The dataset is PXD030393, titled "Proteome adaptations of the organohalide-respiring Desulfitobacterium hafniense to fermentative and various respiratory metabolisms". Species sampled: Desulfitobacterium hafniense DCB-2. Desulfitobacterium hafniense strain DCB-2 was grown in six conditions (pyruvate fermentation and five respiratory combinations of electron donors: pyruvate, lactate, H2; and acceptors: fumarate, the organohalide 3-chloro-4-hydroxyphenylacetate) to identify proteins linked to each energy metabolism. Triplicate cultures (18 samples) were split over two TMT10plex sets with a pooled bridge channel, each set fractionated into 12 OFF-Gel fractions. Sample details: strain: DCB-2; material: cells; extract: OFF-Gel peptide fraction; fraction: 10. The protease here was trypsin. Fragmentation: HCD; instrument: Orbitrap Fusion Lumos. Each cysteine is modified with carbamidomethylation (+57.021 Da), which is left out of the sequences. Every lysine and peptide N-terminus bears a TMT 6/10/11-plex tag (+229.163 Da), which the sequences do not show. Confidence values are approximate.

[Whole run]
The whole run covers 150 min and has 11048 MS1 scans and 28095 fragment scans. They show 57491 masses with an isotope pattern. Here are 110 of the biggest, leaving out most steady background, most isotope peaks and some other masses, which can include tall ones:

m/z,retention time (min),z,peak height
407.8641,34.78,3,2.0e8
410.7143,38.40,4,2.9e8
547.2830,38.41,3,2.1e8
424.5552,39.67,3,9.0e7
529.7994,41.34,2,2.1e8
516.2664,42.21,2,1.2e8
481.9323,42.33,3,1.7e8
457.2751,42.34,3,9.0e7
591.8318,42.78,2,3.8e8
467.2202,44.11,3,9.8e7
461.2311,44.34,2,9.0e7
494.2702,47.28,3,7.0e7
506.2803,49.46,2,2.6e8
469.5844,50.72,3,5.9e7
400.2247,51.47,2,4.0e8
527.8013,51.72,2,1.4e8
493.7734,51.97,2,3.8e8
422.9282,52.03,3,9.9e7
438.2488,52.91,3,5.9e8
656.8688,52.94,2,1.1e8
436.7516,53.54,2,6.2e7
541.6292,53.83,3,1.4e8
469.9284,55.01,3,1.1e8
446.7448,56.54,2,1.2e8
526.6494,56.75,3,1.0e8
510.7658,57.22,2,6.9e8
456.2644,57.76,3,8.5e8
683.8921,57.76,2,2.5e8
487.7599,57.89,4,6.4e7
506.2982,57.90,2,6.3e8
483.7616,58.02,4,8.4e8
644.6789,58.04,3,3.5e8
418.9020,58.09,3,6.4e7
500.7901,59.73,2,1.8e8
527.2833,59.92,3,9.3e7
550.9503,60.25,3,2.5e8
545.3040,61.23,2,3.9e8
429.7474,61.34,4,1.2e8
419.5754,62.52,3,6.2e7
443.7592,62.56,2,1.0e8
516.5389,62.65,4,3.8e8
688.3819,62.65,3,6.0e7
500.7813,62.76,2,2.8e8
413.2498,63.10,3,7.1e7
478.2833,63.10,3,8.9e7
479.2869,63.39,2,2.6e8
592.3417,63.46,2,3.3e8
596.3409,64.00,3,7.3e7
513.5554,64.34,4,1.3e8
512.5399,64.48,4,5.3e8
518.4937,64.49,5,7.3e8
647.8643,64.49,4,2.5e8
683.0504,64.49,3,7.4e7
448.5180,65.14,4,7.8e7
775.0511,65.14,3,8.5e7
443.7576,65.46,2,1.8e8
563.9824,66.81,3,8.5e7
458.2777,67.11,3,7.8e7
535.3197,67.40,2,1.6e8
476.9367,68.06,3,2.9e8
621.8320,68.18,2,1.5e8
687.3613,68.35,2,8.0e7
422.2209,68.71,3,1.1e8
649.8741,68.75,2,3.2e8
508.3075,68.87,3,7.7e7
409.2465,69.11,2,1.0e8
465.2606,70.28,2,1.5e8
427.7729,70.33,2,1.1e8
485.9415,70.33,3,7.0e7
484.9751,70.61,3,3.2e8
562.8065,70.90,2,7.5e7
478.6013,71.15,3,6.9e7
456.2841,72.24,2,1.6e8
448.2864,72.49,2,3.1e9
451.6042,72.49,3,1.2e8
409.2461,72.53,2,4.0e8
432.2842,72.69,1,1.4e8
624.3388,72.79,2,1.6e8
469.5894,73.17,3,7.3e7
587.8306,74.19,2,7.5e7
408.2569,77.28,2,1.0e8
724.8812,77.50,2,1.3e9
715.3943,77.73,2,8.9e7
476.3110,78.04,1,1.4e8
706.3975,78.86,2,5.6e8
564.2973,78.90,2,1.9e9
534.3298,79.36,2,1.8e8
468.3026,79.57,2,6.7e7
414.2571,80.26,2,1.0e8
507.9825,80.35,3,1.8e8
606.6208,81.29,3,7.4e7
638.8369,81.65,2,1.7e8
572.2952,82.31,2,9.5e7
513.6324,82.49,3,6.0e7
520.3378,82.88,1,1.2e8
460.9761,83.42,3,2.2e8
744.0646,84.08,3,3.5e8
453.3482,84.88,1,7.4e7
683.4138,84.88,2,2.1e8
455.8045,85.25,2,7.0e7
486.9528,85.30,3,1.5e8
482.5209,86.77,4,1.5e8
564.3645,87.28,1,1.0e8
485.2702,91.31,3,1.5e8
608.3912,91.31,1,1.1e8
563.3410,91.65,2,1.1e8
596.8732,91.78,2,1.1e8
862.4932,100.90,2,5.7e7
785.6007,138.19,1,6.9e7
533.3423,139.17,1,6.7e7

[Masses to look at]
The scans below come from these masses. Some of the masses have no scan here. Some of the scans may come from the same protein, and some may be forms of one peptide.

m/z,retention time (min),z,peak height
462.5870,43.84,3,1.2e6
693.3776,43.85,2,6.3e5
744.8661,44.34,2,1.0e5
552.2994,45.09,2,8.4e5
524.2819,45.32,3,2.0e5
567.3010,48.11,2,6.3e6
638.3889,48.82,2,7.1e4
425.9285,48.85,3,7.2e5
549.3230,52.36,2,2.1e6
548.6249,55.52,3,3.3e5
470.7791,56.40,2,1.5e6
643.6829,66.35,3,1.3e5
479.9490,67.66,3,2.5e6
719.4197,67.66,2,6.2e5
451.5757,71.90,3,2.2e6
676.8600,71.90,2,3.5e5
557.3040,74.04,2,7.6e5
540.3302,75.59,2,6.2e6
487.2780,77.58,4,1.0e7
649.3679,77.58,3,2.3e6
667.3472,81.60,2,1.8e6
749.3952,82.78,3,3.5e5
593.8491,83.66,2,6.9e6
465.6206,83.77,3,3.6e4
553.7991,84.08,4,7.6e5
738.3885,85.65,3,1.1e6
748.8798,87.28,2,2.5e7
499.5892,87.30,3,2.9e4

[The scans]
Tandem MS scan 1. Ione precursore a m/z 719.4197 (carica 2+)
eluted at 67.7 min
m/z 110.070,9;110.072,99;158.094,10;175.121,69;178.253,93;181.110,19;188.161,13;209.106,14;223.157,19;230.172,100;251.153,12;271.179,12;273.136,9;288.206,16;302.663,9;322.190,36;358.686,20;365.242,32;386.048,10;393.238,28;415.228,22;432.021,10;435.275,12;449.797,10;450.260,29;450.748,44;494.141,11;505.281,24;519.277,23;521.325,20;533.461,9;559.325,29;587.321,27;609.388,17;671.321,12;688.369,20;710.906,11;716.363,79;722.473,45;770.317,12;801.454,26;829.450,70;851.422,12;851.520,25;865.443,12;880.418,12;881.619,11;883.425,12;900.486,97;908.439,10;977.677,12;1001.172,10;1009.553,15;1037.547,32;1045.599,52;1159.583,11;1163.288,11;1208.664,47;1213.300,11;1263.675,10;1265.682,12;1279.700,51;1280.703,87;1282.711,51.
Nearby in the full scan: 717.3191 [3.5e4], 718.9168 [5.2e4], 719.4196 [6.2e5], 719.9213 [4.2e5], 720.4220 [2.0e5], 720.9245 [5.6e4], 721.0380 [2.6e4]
Best match: YGHEIAHILR
Match confidence: 99%
Source protein: Radical SAM domain protein (Dhaf_4178, B8FTU4)
Assigned peaks: 175.12 = y1 | 288.21 = y2 | 609.39 = y5 | 722.47 = y6 | 851.52 = y7 | 1045.60 = y9 | 393.24 = b1 | 450.26 = b2 | 587.32 = b3 | 716.36 = b4 | 829.45 = b5 | 415.23 = b5++ | 900.49 = b6 | 450.75 = b6++ | 1037.55 = b7 | 519.28 = b7++ | 158.09 = y1-NH3 | 271.18 = y2-NH3 | 521.33 = y4-NH3 | 365.24 = a1 | 559.33 = a3 | 688.37 = a4 | 801.45 = a5 | 1009.55 = a7 | 710.91 = p-NH3++ | 181.11 = AH-CO internal | 209.11 = AH internal | 223.16 = HI-CO internal | 251.15 = HI internal | 322.19 = IAH internal | 435.28 = IAHI internal | 110.07 = imm(H) | 230.17 = intact tag

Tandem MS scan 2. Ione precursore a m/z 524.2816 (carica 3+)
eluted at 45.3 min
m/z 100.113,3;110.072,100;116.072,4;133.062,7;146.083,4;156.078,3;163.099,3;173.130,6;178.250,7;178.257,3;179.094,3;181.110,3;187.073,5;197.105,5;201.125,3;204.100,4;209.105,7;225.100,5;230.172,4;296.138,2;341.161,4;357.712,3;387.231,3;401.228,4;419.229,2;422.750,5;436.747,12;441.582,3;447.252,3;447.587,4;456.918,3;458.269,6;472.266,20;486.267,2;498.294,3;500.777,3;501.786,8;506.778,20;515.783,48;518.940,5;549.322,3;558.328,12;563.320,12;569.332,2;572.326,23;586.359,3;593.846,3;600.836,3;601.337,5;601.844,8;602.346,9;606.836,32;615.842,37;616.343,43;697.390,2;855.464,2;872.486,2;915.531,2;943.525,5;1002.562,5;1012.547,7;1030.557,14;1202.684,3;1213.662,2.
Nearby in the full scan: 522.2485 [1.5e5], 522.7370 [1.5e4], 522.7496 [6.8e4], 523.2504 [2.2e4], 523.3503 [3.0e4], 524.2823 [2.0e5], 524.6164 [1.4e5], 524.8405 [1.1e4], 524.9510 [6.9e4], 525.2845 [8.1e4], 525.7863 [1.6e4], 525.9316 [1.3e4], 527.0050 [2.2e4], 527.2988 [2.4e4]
Best match: REAQSAASLSHAN
Match confidence: 99%
Source protein: non-specific serine/threonine protein kinase (Dhaf_3844, B8FS72)
Assigned peaks: 133.06 = y1 | 204.10 = y2 | 341.16 = y3 | 586.36 = b3 | 357.71 = b4++ | 401.23 = b5++ | 872.49 = b6 | 436.75 = b6++ | 943.53 = b7 | 472.27 = b7++ | 1030.56 = b8 | 515.78 = b8++ | 572.33 = b9++ | 615.84 = b10++ | 187.07 = y2-NH3 | 498.29 = b2-NH3 | 569.33 = b3-NH3 | 697.39 = b4-NH3 | 855.46 = b6-NH3 | 1012.55 = b8-H2O | 506.78 = b8-H2O++ | 563.32 = b9-H2O++ | 606.84 = b10-H2O++ | 915.53 = a7 | 1002.56 = a8 | 173.13 = SL-CO internal | 181.11 = HA-CO internal | 197.11 = SH-CO internal | 201.13 = SL internal | 209.11 = HA internal | 225.10 = SH internal | 296.14 = SHA internal | 110.07 = imm(H) | 230.17 = intact tag | 616.34 = b10++ iso1

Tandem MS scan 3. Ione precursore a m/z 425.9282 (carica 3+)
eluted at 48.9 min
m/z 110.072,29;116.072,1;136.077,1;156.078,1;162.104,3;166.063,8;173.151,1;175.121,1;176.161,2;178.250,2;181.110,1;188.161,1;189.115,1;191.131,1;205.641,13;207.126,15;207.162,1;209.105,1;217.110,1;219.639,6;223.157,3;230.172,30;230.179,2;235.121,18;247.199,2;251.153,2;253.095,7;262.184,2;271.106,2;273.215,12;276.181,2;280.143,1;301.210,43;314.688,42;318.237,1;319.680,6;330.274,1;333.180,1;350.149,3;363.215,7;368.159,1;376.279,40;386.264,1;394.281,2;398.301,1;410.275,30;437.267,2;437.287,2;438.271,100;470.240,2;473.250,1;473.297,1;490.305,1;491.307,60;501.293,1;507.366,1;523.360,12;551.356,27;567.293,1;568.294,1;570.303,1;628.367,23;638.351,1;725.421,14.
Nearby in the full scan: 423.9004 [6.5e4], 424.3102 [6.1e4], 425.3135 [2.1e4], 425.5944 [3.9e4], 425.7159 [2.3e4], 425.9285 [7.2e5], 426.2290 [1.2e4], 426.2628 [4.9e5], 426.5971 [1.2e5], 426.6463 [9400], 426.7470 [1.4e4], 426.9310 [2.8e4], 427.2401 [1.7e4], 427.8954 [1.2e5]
Best match: AHLPHDK
Match confidence: 98%
Source protein: Radical SAM domain protein (Dhaf_2654, B8FW68)
Assigned peaks: 376.28 = y1 | 491.31 = y2 | 628.37 = y3 | 314.69 = y3++ | 725.42 = y4 | 363.22 = y4++ | 301.21 = b1 | 438.27 = b2 | 219.64 = b2++ | 551.36 = b3 | 276.18 = b3++ | 473.30 = y2-H2O | 273.22 = a1 | 410.28 = a2 | 523.36 = a3 | 207.13 = PH-CO internal | 223.16 = HL-CO internal | 235.12 = PH internal | 251.15 = HL internal | 253.10 = HD internal | 350.15 = PHD internal | 110.07 = imm(H) | 230.17 = intact tag

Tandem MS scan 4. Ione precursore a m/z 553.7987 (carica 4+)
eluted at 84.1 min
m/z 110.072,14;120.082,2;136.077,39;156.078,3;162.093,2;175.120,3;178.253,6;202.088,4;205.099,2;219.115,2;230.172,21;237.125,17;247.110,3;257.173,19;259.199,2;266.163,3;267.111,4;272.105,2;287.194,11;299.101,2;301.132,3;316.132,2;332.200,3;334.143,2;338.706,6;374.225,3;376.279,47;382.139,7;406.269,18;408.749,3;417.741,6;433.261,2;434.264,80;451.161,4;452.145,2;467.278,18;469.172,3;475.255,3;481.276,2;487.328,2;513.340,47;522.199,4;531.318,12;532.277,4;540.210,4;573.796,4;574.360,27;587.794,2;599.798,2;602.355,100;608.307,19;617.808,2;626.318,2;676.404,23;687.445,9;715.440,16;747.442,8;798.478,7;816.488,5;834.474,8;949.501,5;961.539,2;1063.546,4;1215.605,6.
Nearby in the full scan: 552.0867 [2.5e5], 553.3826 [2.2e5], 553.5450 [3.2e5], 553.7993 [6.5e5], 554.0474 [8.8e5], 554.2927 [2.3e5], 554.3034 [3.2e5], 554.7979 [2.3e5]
Best match: GFPAITYST[Dehydrated]NDSAYHK
Match confidence: 85%
Source protein: Extracellular solute-binding protein family 5 (Dhaf_3016, B8FZX8)
Assigned peaks: 376.28 = y1 | 513.34 = y2 | 257.17 = y2++ | 676.40 = y3 | 338.71 = y3++ | 747.44 = y4 | 374.23 = y4++ | 834.47 = y5 | 417.74 = y5++ | 949.50 = y6 | 475.26 = y6++ | 1063.55 = y7 | 532.28 = y7++ | 573.80 = y8++ | 287.19 = b1 | 434.26 = b2 | 531.32 = b3 | 602.36 = b4 | 715.44 = b5 | 816.49 = b6 | 1215.61 = y9-H2O | 608.31 = y9-H2O++ | 798.48 = b6-H2O | 961.54 = b7-H2O | 259.20 = a1 | 406.27 = a2 | 574.36 = a4 | 687.45 = a5 | 301.13 = YH internal | 316.13 = YST[Dehydrated]-H2O internal | 334.14 = YST[Dehydrated] internal | 110.07 = imm(H) | 120.08 = imm(F) | 136.08 = imm(Y) | 230.17 = intact tag

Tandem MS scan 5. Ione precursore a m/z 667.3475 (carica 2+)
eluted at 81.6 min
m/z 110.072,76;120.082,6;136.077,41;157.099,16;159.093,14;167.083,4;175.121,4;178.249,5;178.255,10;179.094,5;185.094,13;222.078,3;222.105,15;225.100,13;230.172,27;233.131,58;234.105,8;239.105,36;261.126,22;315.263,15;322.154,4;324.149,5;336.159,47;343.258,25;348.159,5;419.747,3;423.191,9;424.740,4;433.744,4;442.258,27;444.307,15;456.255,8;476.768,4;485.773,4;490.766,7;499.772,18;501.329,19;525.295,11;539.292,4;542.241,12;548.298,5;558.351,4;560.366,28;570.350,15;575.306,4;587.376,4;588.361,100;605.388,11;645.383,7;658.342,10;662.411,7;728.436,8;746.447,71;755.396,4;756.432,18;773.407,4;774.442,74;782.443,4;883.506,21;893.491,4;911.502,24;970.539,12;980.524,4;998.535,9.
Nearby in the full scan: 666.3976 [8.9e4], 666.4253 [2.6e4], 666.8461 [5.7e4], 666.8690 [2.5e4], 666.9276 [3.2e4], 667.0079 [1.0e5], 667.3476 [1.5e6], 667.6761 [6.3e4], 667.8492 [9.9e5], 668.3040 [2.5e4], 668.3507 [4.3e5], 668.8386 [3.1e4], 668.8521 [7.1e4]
Best match: ITGSWHSPYG
Match confidence: 99%
Source protein: Extracellular solute-binding protein family 5 (Dhaf_3016, B8FZX8)
Assigned peaks: 239.11 = y2 | 336.16 = y3 | 423.19 = y4 | 343.26 = b1 | 444.31 = b2 | 501.33 = b3 | 588.36 = b4 | 774.44 = b5 | 911.50 = b6 | 456.26 = b6++ | 998.54 = b7 | 499.77 = b7++ | 548.30 = b8++ | 542.24 = y5-H2O | 570.35 = b4-H2O | 756.43 = b5-H2O | 893.49 = b6-H2O | 980.52 = b7-H2O | 490.77 = b7-H2O++ | 539.29 = b8-H2O++ | 315.26 = a1 | 560.37 = a4 | 746.45 = a5 | 883.51 = a6 | 970.54 = a7 | 658.34 = p-H2O++ | 157.10 = SP-CO internal | 167.08 = SP-H2O internal | 185.09 = SP internal | 225.10 = HS internal | 233.13 = PY-CO internal | 261.13 = PY internal | 322.15 = HSP internal | 324.15 = WH internal | 348.16 = SPY internal | 110.07 = imm(H) | 136.08 = imm(Y) | 159.09 = imm(W) | 230.17 = intact tag

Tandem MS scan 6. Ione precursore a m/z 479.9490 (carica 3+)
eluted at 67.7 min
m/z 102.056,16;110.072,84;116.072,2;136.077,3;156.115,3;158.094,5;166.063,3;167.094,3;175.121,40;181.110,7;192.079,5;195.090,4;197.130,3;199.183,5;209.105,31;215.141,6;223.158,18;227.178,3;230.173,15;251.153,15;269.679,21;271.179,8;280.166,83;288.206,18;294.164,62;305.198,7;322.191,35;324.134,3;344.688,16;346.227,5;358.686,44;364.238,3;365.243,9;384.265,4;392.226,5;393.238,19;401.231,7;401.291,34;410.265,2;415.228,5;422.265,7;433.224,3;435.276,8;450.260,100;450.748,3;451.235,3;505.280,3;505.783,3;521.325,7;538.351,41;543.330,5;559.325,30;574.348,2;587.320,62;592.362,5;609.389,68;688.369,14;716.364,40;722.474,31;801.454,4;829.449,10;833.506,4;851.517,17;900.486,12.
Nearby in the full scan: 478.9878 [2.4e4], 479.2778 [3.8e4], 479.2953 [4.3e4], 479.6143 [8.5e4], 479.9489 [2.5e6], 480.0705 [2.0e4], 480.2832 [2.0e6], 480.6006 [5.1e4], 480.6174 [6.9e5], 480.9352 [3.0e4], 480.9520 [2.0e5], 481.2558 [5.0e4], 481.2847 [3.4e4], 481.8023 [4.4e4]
The same neutral mass as scan 1, in a different charge state and at about the same time. Shared peaks include that scan's b5++, b6, b6++, y1, y2, y5, y6 and y7.
Best match: YGHEIAHILR
Match confidence: 99%
Source protein: Radical SAM domain protein (Dhaf_4178, B8FTU4)
Assigned peaks: 175.12 = y1 | 288.21 = y2 | 401.29 = y3 | 538.35 = y4 | 269.68 = y4++ | 609.39 = y5 | 305.20 = y5++ | 722.47 = y6 | 851.52 = y7 | 393.24 = b1 | 450.26 = b2 | 587.32 = b3 | 294.16 = b3++ | 716.36 = b4 | 358.69 = b4++ | 829.45 = b5 | 415.23 = b5++ | 900.49 = b6 | 450.75 = b6++ | 158.09 = y1-NH3 | 271.18 = y2-NH3 | 384.27 = y3-NH3 | 521.33 = y4-NH3 | 592.36 = y5-NH3 | 833.51 = y7-H2O | 365.24 = a1 | 422.27 = a2 | 559.33 = a3 | 688.37 = a4 | 801.45 = a5 | 167.09 = GH-CO internal | 181.11 = AH-CO internal | 195.09 = GH internal | 199.18 = IL-CO internal | 209.11 = AH internal | 223.16 = HI-CO internal | 227.18 = IL internal | 251.15 = HI internal | 322.19 = IAH internal | 324.13 = GHE internal | 364.24 = HIL internal | 435.28 = IAHI internal | 451.24 = HEIA internal | 102.06 = imm(E) | 110.07 = imm(H) | 136.08 = imm(Y) | 230.17 = intact tag

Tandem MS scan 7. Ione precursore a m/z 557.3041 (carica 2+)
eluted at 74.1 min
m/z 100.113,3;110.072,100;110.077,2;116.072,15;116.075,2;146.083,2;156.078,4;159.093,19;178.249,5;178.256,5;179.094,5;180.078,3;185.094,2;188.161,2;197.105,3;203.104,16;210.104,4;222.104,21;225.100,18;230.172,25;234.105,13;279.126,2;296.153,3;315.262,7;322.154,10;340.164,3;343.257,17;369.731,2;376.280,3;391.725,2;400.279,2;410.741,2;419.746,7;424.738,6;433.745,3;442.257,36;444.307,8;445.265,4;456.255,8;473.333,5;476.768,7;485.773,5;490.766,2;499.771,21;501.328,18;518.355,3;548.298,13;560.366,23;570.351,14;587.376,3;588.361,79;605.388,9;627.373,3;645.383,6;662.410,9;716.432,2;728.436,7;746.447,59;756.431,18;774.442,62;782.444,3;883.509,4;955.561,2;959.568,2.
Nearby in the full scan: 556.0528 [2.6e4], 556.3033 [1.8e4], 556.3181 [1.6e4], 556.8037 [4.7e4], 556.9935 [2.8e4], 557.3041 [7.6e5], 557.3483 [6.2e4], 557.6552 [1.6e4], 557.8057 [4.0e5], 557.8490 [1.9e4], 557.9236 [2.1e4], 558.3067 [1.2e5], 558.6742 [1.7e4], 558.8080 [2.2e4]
Relative to scan 5, the neutral mass is about 220.09 Da lighter. Recurring here: that scan's b1, b2, b3, b4, b5, b6++ and b7++. Shifted by that mass: that scan's y3 to 116.07 (y1 here), y4 to 203.10 (y2 here).
Best match: ITGSWHSP
Match confidence: 99%
Source protein: Extracellular solute-binding protein family 5 (Dhaf_3016, B8FZX8)
Assigned peaks: 116.07 = y1 | 203.10 = y2 | 340.16 = y3 | 343.26 = b1 | 444.31 = b2 | 501.33 = b3 | 588.36 = b4 | 774.44 = b5 | 456.26 = b6++ | 499.77 = b7++ | 185.09 = y2-H2O | 322.15 = y3-H2O | 570.35 = b4-H2O | 756.43 = b5-H2O | 490.77 = b7-H2O++ | 315.26 = a1 | 473.33 = a3 | 560.37 = a4 | 746.45 = a5 | 548.30 = p-H2O++ | 197.11 = HS-CO internal | 225.10 = HS internal | 110.07 = imm(H) | 159.09 = imm(W) | 230.17 = intact tag

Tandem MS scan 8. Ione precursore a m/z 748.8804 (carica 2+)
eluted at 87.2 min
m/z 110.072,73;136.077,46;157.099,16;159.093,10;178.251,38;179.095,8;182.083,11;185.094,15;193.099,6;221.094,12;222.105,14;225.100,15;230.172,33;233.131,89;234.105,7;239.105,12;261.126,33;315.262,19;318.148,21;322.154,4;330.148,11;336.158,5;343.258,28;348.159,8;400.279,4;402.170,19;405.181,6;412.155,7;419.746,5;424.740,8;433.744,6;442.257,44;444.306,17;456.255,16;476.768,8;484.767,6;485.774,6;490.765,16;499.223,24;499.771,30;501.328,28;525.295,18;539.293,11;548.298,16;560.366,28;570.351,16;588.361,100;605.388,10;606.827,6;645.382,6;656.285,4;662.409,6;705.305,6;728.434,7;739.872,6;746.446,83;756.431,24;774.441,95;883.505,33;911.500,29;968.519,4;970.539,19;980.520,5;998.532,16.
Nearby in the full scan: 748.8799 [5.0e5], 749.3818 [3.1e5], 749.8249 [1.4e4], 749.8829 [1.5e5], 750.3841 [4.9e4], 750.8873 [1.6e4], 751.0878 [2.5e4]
Compared with scan 5, the neutral mass is about 163.07 Da heavier. Shared peaks include that scan's b3, b4, b5, b6, b6++, b7, b7++ and b8++. Shifted by that mass: that scan's y2 to 402.17 (y3 here), y3 to 499.22 (y4 here).
Best match: ITGSWHSPYGY
Match confidence: 99%
Source protein: Extracellular solute-binding protein family 5 (Dhaf_3016, B8FZX8)
Assigned peaks: 182.08 = y1 | 239.11 = y2 | 402.17 = y3 | 499.22 = y4 | 343.26 = b1 | 444.31 = b2 | 501.33 = b3 | 588.36 = b4 | 774.44 = b5 | 911.50 = b6 | 456.26 = b6++ | 998.53 = b7 | 499.77 = b7++ | 548.30 = b8++ | 221.09 = y2-H2O | 705.31 = y6-H2O | 570.35 = b4-H2O | 756.43 = b5-H2O | 980.52 = b7-H2O | 490.77 = b7-H2O++ | 539.29 = b8-H2O++ | 315.26 = a1 | 560.37 = a4 | 746.45 = a5 | 883.51 = a6 | 970.54 = a7 | 739.87 = p-H2O++ | 157.10 = SP-CO internal | 185.09 = SP internal | 225.10 = HS internal | 233.13 = PY-CO internal | 261.13 = PY internal | 318.15 = PYG internal | 322.15 = HSP internal | 330.15 = SPY-H2O internal | 348.16 = SPY internal | 405.18 = SPYG internal | 110.07 = imm(H) | 136.08 = imm(Y) | 159.09 = imm(W) | 230.17 = intact tag

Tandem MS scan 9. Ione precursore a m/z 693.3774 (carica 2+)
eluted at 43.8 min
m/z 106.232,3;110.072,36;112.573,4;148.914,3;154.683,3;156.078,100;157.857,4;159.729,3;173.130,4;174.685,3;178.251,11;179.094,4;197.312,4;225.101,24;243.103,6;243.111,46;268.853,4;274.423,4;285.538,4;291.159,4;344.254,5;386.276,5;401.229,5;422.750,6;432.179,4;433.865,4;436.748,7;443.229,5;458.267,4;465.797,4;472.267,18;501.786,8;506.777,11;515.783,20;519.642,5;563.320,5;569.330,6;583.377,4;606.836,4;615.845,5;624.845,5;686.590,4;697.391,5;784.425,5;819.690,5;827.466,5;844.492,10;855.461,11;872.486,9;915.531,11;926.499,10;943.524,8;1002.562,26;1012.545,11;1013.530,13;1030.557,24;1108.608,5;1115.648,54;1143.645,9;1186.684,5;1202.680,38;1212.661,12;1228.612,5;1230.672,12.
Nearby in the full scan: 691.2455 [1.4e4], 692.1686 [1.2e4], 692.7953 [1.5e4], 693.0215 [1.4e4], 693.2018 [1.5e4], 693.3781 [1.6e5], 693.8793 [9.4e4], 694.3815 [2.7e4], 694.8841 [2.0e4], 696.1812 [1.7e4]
Against scan 2, this peptide measures about 185.08 Da lighter. Shared peaks include that scan's b5++, b6, b6++, b7, b7++, b8, b8++ and b10++. Moved by the same mass: that scan's y3 to 156.08 (y1 here).
Best match: REAQSAASLSH
Match confidence: 99%
Source protein: non-specific serine/threonine protein kinase (Dhaf_3844, B8FS72)
Assigned peaks: 156.08 = y1 | 243.11 = y2 | 443.23 = y4 | 386.28 = b1 | 401.23 = b5++ | 872.49 = b6 | 436.75 = b6++ | 943.52 = b7 | 472.27 = b7++ | 1030.56 = b8 | 515.78 = b8++ | 1143.65 = b9 | 1230.67 = b10 | 615.85 = b10++ | 225.10 = y2-H2O | 569.33 = b3-NH3 | 697.39 = b4-NH3 | 784.43 = b5-NH3 | 855.46 = b6-NH3 | 926.50 = b7-NH3 | 1012.55 = b8-H2O | 1013.53 = b8-NH3 | 506.78 = b8-H2O++ | 563.32 = b9-H2O++ | 1212.66 = b10-H2O | 606.84 = b10-H2O++ | 844.49 = a6 | 915.53 = a7 | 1002.56 = a8 | 1115.65 = a9 | 1202.68 = a10 | 110.07 = imm(H)

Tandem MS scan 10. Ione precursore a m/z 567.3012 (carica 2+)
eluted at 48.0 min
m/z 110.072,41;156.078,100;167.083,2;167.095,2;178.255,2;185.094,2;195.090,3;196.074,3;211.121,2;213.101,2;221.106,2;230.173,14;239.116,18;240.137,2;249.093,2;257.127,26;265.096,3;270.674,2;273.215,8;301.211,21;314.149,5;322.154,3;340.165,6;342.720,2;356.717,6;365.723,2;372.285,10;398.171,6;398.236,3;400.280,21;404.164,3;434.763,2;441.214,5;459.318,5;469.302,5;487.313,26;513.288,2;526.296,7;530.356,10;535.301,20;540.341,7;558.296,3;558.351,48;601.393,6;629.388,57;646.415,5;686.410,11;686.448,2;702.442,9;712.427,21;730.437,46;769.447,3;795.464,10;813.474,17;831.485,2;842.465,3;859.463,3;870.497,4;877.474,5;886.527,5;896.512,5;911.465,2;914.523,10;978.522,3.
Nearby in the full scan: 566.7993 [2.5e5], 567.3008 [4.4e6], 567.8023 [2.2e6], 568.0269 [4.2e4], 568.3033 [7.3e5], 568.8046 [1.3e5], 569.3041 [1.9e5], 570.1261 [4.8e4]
Best match: AVSAATM[Oxidation]TH
Match confidence: 99%
Source protein: non-specific serine/threonine protein kinase (Dhaf_3844, B8FS72)
Assigned peaks: 156.08 = y1 | 257.13 = y2 | 404.16 = y3 | 301.21 = b1 | 400.28 = b2 | 487.31 = b3 | 558.35 = b4 | 629.39 = b5 | 730.44 = b6 | 877.47 = b7 | 978.52 = b8 | 239.12 = y2-H2O | 340.17 = y3-CH4SO | 441.21 = y4-CH4SO | 469.30 = b3-H2O | 540.34 = b4-H2O | 712.43 = b6-H2O | 813.47 = b7-CH4SO | 859.46 = b7-H2O | 914.52 = b8-CH4SO | 273.22 = a1 | 372.29 = a2 | 459.32 = a3 | 530.36 = a4 | 601.39 = a5 | 702.44 = a6 | 535.30 = p-CH4SO++ | 558.30 = p-H2O++ | 249.09 = TM[Oxidation] internal | 110.07 = imm(H) | 230.17 = intact tag

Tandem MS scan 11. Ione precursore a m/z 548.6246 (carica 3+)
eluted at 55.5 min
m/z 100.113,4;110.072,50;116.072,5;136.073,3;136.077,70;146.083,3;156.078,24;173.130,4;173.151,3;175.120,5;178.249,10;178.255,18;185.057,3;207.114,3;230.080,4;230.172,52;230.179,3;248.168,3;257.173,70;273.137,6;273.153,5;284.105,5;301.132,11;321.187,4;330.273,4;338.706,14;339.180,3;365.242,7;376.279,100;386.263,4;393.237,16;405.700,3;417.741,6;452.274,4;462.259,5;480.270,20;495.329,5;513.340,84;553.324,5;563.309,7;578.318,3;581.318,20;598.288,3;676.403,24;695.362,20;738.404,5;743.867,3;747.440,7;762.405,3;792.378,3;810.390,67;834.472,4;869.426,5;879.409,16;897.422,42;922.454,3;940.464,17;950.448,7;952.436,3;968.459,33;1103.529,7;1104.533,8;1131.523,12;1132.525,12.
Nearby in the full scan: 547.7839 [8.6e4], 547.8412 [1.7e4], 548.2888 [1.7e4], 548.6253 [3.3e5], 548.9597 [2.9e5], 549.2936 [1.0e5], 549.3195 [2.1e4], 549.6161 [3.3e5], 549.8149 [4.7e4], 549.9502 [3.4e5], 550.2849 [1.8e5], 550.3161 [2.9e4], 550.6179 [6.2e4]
Compared with scan 4, the neutral mass is about 568.31 Da lighter. Recurring here: scan 4's y1, y2, y2++, y3, y3++, y4, y5 and y5++.
Best match: YSTNDSAYHK
Match confidence: 99%
Source protein: Extracellular solute-binding protein family 5 (Dhaf_3016, B8FZX8)
Assigned peaks: 376.28 = y1 | 513.34 = y2 | 257.17 = y2++ | 676.40 = y3 | 338.71 = y3++ | 747.44 = y4 | 834.47 = y5 | 417.74 = y5++ | 393.24 = b1 | 480.27 = b2 | 581.32 = b3 | 695.36 = b4 | 810.39 = b5 | 897.42 = b6 | 968.46 = b7 | 1131.52 = b8 | 495.33 = y2-H2O | 462.26 = b2-H2O | 563.31 = b3-H2O | 792.38 = b5-H2O | 879.41 = b6-H2O | 950.45 = b7-H2O | 365.24 = a1 | 452.27 = a2 | 553.32 = a3 | 869.43 = a6 | 940.46 = a7 | 1103.53 = a8 | 230.08 = ND internal | 273.14 = YH-CO internal | 301.13 = YH internal | 110.07 = imm(H) | 136.08 = imm(Y) | 230.17 = intact tag | 1104.53 = a8 iso1 | 1132.53 = b8 iso1

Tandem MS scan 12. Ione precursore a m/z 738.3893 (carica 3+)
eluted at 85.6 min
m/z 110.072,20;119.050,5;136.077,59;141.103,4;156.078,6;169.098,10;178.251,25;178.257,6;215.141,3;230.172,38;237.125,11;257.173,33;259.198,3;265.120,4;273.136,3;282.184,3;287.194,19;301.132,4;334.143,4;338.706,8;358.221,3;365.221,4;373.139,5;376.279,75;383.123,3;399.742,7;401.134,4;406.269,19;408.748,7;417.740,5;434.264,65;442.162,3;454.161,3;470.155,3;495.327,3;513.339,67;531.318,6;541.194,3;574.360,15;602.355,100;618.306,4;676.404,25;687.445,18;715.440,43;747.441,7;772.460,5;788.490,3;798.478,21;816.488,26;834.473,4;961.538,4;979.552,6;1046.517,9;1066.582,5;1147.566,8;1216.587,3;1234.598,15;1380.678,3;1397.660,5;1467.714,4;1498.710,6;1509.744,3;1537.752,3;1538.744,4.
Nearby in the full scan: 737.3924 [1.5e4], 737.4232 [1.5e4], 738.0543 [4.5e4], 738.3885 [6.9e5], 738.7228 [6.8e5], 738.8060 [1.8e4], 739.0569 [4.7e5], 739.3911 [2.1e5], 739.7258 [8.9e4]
Against scan 4, the neutral mass is about 0.98 Da heavier. Recurring here: scan 4's y1, y2, y2++, y3, y3++, y4, y5 and y5++.
Best match: GFPAITYSTN[Ammonia-loss]DSAYHK
Match confidence: 75%
Source protein: Extracellular solute-binding protein family 5 (Dhaf_3016, B8FZX8), if the peptide is right
Assigned peaks: 376.28 = y1 | 513.34 = y2 | 257.17 = y2++ | 676.40 = y3 | 338.71 = y3++ | 747.44 = y4 | 834.47 = y5 | 417.74 = y5++ | 1046.52 = y7 | 1147.57 = y8 | 1234.60 = y9 | 1397.66 = y10 | 1498.71 = y11 | 287.19 = b1 | 434.26 = b2 | 531.32 = b3 | 602.36 = b4 | 715.44 = b5 | 816.49 = b6 | 979.55 = b7 | 1066.58 = b8 | 1537.75 = b13 | 495.33 = y2-H2O | 1216.59 = y9-H2O | 798.48 = b6-H2O | 961.54 = b7-H2O | 259.20 = a1 | 406.27 = a2 | 574.36 = a4 | 687.45 = a5 | 788.49 = a6 | 141.10 = PA-CO internal | 169.10 = PA internal | 215.14 = IT internal | 237.13 = TY-CO internal | 265.12 = TY internal | 273.14 = YH-CO internal | 282.18 = PAI internal | 301.13 = YH internal | 401.13 = STN[Ammonia-loss]D internal | 110.07 = imm(H) | 136.08 = imm(Y) | 230.17 = intact tag | 1538.74 = b13 iso1

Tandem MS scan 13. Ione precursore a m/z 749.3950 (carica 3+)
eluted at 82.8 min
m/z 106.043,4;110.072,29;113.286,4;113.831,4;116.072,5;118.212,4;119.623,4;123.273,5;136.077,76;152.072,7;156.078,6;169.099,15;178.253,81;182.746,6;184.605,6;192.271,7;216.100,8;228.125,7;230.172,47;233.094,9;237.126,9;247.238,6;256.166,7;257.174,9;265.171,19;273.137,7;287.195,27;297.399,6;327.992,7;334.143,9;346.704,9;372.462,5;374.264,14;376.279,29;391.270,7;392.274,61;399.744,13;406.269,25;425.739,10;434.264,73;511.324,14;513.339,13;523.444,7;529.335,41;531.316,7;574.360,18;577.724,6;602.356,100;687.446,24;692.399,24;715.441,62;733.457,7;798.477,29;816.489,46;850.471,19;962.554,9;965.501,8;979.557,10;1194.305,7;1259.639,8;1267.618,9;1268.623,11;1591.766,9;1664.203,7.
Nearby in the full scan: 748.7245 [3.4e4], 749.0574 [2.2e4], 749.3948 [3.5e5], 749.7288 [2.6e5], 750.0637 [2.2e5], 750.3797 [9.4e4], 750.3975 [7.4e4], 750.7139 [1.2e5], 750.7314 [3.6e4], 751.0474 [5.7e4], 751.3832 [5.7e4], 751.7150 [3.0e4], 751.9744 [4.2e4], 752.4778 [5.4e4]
Against scan 4, the neutral mass is about 34.00 Da heavier. Recurring here: scan 4's b1, b2, b3, b4, b5, b6 and y1.
Best match: GFPAITYSTNDSAYH[Oxidation]K
Match confidence: 75%
Source protein: Extracellular solute-binding protein family 5 (Dhaf_3016, B8FZX8), if the peptide is right
Assigned peaks: 376.28 = y1 | 529.34 = y2 | 265.17 = y2++ | 692.40 = y3 | 346.70 = y3++ | 850.47 = y5 | 425.74 = y5++ | 965.50 = y6 | 1267.62 = y9 | 287.20 = b1 | 434.26 = b2 | 531.32 = b3 | 602.36 = b4 | 715.44 = b5 | 816.49 = b6 | 979.56 = b7 | 511.32 = y2-H2O | 798.48 = b6-H2O | 406.27 = a2 | 574.36 = a4 | 687.45 = a5 | 169.10 = PA internal | 216.10 = TN internal | 110.07 = imm(H) | 136.08 = imm(Y) | 230.17 = intact tag | 1268.62 = y9 iso1

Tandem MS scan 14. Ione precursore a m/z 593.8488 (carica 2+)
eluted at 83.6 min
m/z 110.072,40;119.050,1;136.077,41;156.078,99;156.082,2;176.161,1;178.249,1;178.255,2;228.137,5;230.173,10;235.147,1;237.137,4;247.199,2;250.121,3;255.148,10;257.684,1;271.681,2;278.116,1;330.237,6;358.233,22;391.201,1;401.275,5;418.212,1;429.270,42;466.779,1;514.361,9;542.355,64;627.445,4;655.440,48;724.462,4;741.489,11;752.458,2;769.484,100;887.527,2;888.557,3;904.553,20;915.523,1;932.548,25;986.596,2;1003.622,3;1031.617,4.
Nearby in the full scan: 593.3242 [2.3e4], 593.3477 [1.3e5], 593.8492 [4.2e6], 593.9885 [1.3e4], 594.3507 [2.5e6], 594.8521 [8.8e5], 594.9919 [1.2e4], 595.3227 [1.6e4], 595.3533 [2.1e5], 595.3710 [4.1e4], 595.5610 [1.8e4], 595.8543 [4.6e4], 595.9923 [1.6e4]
Best match: QALLNYVH
Match confidence: 99%
Source protein: Transcriptional regulatory protein (Dhaf_1239, B8G181)
Assigned peaks: 156.08 = y1 | 255.15 = y2 | 418.21 = y3 | 358.23 = b1 | 429.27 = b2 | 542.36 = b3 | 655.44 = b4 | 769.48 = b5 | 932.55 = b6 | 1031.62 = b7 | 237.14 = y2-H2O | 752.46 = b5-NH3 | 915.52 = b6-NH3 | 330.24 = a1 | 401.28 = a2 | 514.36 = a3 | 627.45 = a4 | 741.49 = a5 | 904.55 = a6 | 1003.62 = a7 | 228.14 = LN internal | 250.12 = NY-CO internal | 278.12 = NY internal | 391.20 = LNY internal | 110.07 = imm(H) | 136.08 = imm(Y) | 230.17 = intact tag

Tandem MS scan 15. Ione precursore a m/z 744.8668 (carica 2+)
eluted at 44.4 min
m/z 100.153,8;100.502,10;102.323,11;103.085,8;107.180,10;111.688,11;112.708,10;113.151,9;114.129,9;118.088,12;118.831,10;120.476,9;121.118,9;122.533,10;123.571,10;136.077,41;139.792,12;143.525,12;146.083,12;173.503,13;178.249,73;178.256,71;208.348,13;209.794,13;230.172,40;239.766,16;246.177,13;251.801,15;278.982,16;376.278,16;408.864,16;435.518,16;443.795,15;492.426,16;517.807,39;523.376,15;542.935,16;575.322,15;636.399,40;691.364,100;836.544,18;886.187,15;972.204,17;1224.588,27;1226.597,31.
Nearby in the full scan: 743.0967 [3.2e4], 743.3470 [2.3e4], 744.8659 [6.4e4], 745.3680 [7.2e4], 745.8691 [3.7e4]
Best match: none found

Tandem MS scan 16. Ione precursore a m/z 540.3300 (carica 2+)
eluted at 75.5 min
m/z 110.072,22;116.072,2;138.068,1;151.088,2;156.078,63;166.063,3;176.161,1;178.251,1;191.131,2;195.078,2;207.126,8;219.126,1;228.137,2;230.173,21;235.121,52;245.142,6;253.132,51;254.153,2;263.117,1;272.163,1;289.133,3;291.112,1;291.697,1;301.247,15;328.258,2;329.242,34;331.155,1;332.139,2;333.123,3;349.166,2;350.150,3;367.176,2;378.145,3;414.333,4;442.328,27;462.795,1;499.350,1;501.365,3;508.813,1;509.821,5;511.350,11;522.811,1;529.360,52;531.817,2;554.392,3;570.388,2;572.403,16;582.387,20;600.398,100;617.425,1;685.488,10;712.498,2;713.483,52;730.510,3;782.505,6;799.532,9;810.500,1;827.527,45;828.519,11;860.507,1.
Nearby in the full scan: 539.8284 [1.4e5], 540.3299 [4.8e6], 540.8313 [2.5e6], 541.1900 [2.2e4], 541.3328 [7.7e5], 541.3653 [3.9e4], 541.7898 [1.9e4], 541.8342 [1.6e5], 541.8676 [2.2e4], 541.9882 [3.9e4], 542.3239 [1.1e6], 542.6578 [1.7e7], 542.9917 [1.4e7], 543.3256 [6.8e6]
Best match: VISAINPH
Match confidence: 99%
Source protein: Radical SAM domain protein (Dhaf_2654, B8FW68)
Assigned peaks: 156.08 = y1 | 253.13 = y2 | 367.18 = y3 | 329.24 = b1 | 442.33 = b2 | 529.36 = b3 | 600.40 = b4 | 713.48 = b5 | 827.53 = b6 | 138.07 = y1-H2O | 235.12 = y2-H2O | 349.17 = y3-H2O | 350.15 = y3-NH3 | 511.35 = b3-H2O | 582.39 = b4-H2O | 810.50 = b6-NH3 | 301.25 = a1 | 414.33 = a2 | 501.37 = a3 | 572.40 = a4 | 685.49 = a5 | 799.53 = a6 | 531.82 = p-NH3++ | 228.14 = IN internal | 254.15 = ISA-H2O internal | 272.16 = ISA internal | 110.07 = imm(H) | 230.17 = intact tag

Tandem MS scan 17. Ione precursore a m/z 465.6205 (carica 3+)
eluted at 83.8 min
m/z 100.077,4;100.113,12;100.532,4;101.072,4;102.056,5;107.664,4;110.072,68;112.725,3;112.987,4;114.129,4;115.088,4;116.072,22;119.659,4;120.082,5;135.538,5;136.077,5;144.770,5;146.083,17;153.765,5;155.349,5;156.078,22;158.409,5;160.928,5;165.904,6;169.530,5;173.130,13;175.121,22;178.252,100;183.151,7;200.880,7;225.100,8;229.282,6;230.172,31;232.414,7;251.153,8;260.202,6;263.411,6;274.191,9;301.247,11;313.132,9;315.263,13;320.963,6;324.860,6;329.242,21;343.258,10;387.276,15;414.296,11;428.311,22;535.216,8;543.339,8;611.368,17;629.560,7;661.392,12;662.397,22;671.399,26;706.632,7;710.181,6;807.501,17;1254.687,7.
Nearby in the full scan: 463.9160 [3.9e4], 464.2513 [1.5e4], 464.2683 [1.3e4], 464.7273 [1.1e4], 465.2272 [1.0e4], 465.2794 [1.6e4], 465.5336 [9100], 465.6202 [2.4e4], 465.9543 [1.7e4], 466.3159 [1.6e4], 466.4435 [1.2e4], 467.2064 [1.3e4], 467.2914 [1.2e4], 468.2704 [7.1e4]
Best match: VVQDISHIVR
Match confidence: 90%
Source protein: AI-2E family transporter (Dhaf_3575, B8FQD1)
Assigned peaks: 175.12 = y1 | 274.19 = y2 | 387.28 = y3 | 611.37 = y5 | 329.24 = b1 | 428.31 = b2 | 671.40 = b4 | 301.25 = a1 | 101.07 = imm(Q) | 110.07 = imm(H) | 230.17 = intact tag

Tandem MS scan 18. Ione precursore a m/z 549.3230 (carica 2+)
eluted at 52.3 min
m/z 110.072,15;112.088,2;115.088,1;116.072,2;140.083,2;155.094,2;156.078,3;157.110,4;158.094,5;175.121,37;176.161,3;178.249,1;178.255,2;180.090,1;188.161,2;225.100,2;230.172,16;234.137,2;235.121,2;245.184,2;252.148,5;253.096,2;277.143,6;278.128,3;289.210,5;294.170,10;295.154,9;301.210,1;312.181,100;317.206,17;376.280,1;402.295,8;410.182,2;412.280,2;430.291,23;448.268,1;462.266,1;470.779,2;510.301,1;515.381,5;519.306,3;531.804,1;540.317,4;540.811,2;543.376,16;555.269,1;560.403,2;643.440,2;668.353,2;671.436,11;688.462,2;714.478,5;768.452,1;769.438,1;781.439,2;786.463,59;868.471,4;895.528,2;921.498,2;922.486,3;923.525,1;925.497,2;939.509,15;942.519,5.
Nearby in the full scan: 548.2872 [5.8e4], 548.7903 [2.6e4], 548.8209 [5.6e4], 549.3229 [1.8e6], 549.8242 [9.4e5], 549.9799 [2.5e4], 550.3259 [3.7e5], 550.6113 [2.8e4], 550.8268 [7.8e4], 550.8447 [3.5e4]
Best match: SLIQDHR
Match confidence: 99%
Source protein: Beta-lactamase domain protein (Dhaf_1031, B8FZL7)
Assigned peaks: 175.12 = y1 | 312.18 = y2 | 555.27 = y4 | 668.35 = y5 | 781.44 = y6 | 317.21 = b1 | 430.29 = b2 | 543.38 = b3 | 671.44 = b4 | 786.46 = b5 | 923.53 = b6 | 462.27 = b6++ | 157.11 = y1-H2O | 158.09 = y1-NH3 | 294.17 = y2-H2O | 295.15 = y2-NH3 | 410.18 = y3-NH3 | 412.28 = b2-H2O | 768.45 = b5-H2O | 769.44 = b5-NH3 | 289.21 = a1 | 402.30 = a2 | 515.38 = a3 | 643.44 = a4 | 895.53 = a6 | 540.32 = p-H2O++ | 540.81 = p-NH3++ | 225.10 = DH-CO internal | 253.10 = DH internal | 110.07 = imm(H) | 112.09 = imm(R-NH3) | 230.17 = intact tag

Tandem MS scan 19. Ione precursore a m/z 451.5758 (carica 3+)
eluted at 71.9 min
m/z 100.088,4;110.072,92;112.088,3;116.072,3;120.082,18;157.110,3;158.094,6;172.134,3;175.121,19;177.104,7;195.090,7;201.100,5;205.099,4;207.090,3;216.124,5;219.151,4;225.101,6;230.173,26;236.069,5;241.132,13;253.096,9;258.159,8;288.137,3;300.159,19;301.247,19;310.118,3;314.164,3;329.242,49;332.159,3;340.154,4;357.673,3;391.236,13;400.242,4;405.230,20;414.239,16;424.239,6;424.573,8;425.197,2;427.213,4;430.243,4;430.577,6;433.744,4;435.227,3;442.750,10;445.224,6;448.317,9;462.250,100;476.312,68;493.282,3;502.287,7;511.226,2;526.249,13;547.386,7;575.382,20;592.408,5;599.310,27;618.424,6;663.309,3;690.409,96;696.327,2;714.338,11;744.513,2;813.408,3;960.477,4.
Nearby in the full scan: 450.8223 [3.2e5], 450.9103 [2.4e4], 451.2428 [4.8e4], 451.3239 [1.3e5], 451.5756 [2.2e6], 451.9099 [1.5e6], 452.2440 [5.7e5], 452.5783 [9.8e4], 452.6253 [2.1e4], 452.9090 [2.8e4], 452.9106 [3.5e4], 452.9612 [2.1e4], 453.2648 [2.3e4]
Best match: VFVDHGFM[Oxidation]R
Match confidence: 99%
Source protein: GMP synthase [glutamine-hydrolyzing] (guaA, B8FNW7)
Assigned peaks: 175.12 = y1 | 526.25 = y4 | 663.31 = y5 | 332.16 = y5++ | 329.24 = b1 | 476.31 = b2 | 575.38 = b3 | 690.41 = b4 | 414.24 = b5++ | 442.75 = b6++ | 157.11 = y1-H2O | 158.09 = y1-NH3 | 258.16 = y2-CH4SO | 462.25 = y4-CH4SO | 599.31 = y5-CH4SO | 300.16 = y5-CH4SO++ | 714.34 = y6-CH4SO | 813.41 = y7-CH4SO | 960.48 = y8-CH4SO | 405.23 = b5-H2O++ | 433.74 = b6-H2O++ | 301.25 = a1 | 448.32 = a2 | 547.39 = a3 | 430.24 = p-CH4SO+++ | 177.10 = GF-CO internal | 195.09 = HG internal | 205.10 = GF internal | 225.10 = DH-CO internal | 253.10 = DH internal | 310.12 = DHG internal | 110.07 = imm(H) | 112.09 = imm(R-NH3) | 120.08 = imm(F) | 230.17 = intact tag | 430.58 = p-CH4SO+++ iso1

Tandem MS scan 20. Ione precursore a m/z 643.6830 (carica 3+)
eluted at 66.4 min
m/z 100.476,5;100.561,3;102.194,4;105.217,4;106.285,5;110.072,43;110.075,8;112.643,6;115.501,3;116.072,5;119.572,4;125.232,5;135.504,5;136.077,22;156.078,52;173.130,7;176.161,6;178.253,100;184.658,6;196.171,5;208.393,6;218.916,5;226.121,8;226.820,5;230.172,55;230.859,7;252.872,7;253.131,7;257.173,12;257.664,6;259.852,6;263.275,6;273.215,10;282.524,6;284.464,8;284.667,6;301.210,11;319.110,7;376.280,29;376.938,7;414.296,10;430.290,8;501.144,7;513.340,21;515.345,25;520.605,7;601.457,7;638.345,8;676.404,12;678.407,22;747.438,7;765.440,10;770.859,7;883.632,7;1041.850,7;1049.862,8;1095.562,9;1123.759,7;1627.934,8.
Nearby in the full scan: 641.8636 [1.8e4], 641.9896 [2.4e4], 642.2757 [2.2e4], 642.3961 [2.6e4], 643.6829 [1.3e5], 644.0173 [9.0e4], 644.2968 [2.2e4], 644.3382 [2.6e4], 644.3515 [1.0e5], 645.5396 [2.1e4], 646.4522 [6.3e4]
Compared with scan 11, this peptide measures about 285.18 Da heavier. The peaks in common include that scan's y1, y2, y2++, y3 and y4. Moved by the same mass: scan 11's b1 to 678.41 (b4 here), b2 to 765.44 (b5 here), b5 to 1095.56 (b8 here).
Best match: AITYSTNDSAYHK
Match confidence: 99%
Source protein: Extracellular solute-binding protein family 5 (Dhaf_3016, B8FZX8)
Assigned peaks: 376.28 = y1 | 513.34 = y2 | 257.17 = y2++ | 676.40 = y3 | 747.44 = y4 | 301.21 = b1 | 414.30 = b2 | 515.35 = b3 | 678.41 = b4 | 765.44 = b5 | 1095.56 = b8 | 273.22 = a1 | 110.07 = imm(H) | 136.08 = imm(Y) | 230.17 = intact tag

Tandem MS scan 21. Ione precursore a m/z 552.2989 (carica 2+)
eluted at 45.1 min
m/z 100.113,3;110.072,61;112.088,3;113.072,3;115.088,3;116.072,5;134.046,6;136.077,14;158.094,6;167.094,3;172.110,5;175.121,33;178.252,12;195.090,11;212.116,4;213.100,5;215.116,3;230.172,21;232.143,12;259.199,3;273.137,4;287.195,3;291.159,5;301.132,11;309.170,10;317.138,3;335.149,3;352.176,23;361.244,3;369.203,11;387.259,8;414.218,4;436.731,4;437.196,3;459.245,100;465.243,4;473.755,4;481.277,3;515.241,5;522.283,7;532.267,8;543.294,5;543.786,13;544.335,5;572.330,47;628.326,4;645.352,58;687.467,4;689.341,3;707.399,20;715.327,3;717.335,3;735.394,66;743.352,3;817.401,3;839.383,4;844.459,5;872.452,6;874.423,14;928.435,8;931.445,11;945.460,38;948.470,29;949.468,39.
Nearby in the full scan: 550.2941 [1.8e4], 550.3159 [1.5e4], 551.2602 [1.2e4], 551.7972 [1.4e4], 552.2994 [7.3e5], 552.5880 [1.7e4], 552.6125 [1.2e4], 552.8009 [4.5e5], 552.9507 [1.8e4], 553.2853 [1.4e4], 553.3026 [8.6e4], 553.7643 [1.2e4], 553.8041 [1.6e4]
Best match: GGN[Deamidated]IYHGR
Match confidence: 99%
Source protein: Large ribosomal subunit protein uL18 (rplR, B8G1Y2)
Assigned peaks: 175.12 = y1 | 232.14 = y2 | 369.20 = y3 | 532.27 = y4 | 645.35 = y5 | 817.40 = y7 | 287.20 = b1 | 459.25 = b3 | 572.33 = b4 | 735.39 = b5 | 872.45 = b6 | 436.73 = b6++ | 465.24 = b7++ | 158.09 = y1-NH3 | 215.12 = y2-NH3 | 352.18 = y3-NH3 | 515.24 = y4-NH3 | 628.33 = y5-NH3 | 743.35 = y6-NH3 | 259.20 = a1 | 544.34 = a4 | 707.40 = a5 | 844.46 = a6 | 543.29 = p-H2O++ | 543.79 = p-NH3++ | 167.09 = HG-CO internal | 195.09 = HG internal | 273.14 = YH-CO internal | 301.13 = YH internal | 414.22 = IYH internal | 110.07 = imm(H) | 112.09 = imm(R-NH3) | 136.08 = imm(Y) | 230.17 = intact tag

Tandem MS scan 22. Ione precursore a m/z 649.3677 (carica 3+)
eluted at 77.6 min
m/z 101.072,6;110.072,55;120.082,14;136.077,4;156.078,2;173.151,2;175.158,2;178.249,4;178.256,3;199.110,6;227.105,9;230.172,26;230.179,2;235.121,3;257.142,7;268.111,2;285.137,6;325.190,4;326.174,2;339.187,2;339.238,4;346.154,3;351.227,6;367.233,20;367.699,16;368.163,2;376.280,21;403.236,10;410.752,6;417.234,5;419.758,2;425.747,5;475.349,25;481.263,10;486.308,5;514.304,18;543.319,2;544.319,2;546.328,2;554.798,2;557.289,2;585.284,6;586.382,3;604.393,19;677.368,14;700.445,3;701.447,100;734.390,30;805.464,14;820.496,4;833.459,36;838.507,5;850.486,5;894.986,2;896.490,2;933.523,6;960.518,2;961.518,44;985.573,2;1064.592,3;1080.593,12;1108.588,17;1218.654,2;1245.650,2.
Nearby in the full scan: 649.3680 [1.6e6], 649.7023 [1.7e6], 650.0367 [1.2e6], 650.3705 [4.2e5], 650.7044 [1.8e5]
Best match: HFYGVQFHPEVK
Match confidence: 99%
Source protein: GMP synthase [glutamine-hydrolyzing] (guaA, B8FNW7)
Assigned peaks: 376.28 = y1 | 475.35 = y2 | 604.39 = y3 | 701.45 = y4 | 351.23 = y4++ | 838.51 = y5 | 419.76 = y5++ | 985.57 = y6 | 367.23 = b1 | 514.30 = b2 | 677.37 = b3 | 339.19 = b3++ | 734.39 = b4 | 367.70 = b4++ | 833.46 = b5 | 417.23 = b5++ | 961.52 = b6 | 481.26 = b6++ | 1108.59 = b7 | 554.80 = b7++ | 1245.65 = b8 | 586.38 = y3-H2O | 820.50 = y5-H2O | 410.75 = y5-H2O++ | 339.24 = a1 | 486.31 = a2 | 805.46 = a5 | 933.52 = a6 | 1080.59 = a7 | 199.11 = PE-CO internal | 227.11 = PE internal | 235.12 = HP internal | 257.14 = FH-CO internal | 285.14 = FH internal | 326.17 = PEV internal | 368.16 = FYG internal | 101.07 = imm(Q) | 110.07 = imm(H) | 120.08 = imm(F) | 136.08 = imm(Y) | 230.17 = intact tag

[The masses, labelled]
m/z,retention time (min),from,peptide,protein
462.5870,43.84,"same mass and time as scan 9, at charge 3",REAQSAASLSH,non-specific serine/threonine protein kinase (B8FS72)
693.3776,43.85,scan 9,REAQSAASLSH,non-specific serine/threonine protein kinase (B8FS72)
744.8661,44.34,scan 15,no label,-
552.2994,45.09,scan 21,GGN[Deamidated]IYHGR,rplR
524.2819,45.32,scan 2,REAQSAASLSHAN,non-specific serine/threonine protein kinase (B8FS72)
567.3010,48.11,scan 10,AVSAATM[Oxidation]TH,non-specific serine/threonine protein kinase (B8FS72)
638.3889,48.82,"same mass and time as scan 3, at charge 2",AHLPHDK,Radical SAM domain protein (B8FW68)
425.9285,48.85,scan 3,AHLPHDK,Radical SAM domain protein (B8FW68)
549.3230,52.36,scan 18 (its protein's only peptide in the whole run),SLIQDHR,Beta-lactamase domain protein (B8FZL7) (rests on one peptide)
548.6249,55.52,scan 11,YSTNDSAYHK,Extracellular solute-binding protein family 5 (B8FZX8)
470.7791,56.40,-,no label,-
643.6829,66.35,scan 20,AITYSTNDSAYHK,Extracellular solute-binding protein family 5 (B8FZX8)
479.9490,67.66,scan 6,YGHEIAHILR,Radical SAM domain protein (B8FTU4)
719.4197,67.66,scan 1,YGHEIAHILR,Radical SAM domain protein (B8FTU4)
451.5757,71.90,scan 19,VFVDHGFM[Oxidation]R,guaA
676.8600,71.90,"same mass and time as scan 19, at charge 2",VFVDHGFM[Oxidation]R,guaA
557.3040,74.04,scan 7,ITGSWHSP,Extracellular solute-binding protein family 5 (B8FZX8)
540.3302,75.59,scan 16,VISAINPH,Radical SAM domain protein (B8FW68)
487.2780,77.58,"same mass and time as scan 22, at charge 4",HFYGVQFHPEVK,guaA
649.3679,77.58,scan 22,HFYGVQFHPEVK,guaA
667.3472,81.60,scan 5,ITGSWHSPYG,Extracellular solute-binding protein family 5 (B8FZX8)
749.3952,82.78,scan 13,GFPAITYSTNDSAYH[Oxidation]K (uncertain),"Extracellular solute-binding protein family 5 (B8FZX8), if the peptide is right"
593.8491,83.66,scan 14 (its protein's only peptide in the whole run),QALLNYVH,Transcriptional regulatory protein (B8G181) (rests on one peptide)
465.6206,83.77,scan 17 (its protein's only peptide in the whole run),VVQDISHIVR,AI-2E family transporter (B8FQD1) (rests on one peptide)
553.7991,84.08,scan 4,GFPAITYST[Dehydrated]NDSAYHK,Extracellular solute-binding protein family 5 (B8FZX8)
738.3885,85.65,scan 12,GFPAITYSTN[Ammonia-loss]DSAYHK (uncertain),"Extracellular solute-binding protein family 5 (B8FZX8), if the peptide is right"
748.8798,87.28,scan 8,ITGSWHSPYGY,Extracellular solute-binding protein family 5 (B8FZX8)
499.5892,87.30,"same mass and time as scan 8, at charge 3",ITGSWHSPYGY,Extracellular solute-binding protein family 5 (B8FZX8)

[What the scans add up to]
- Scans 2, 9 and 10: 3 peptides of non-specific serine/threonine protein kinase (Dhaf_3844, B8FS72). These scans cover residues 56-68 and 156-164 of its 579 residues.
- Scans 3 and 16: 2 peptides of Radical SAM domain protein (Dhaf_2654, B8FW68). These scans cover residues 188-195 and 258-264 of its 291 residues.
- Scans 4, 5, 7, 8, 11 and 20: 6 peptides of Extracellular solute-binding protein family 5 (Dhaf_3016, B8FZX8). These scans cover residues 388-403 and 525-535 of its 545 residues. Scans 12 and 13 may belong here too.
- Scans 19 and 22: 2 peptides of GMP synthase [glutamine-hydrolyzing] (guaA, B8FNW7). These scans cover residues 162-173 and 246-254 of its 510 residues.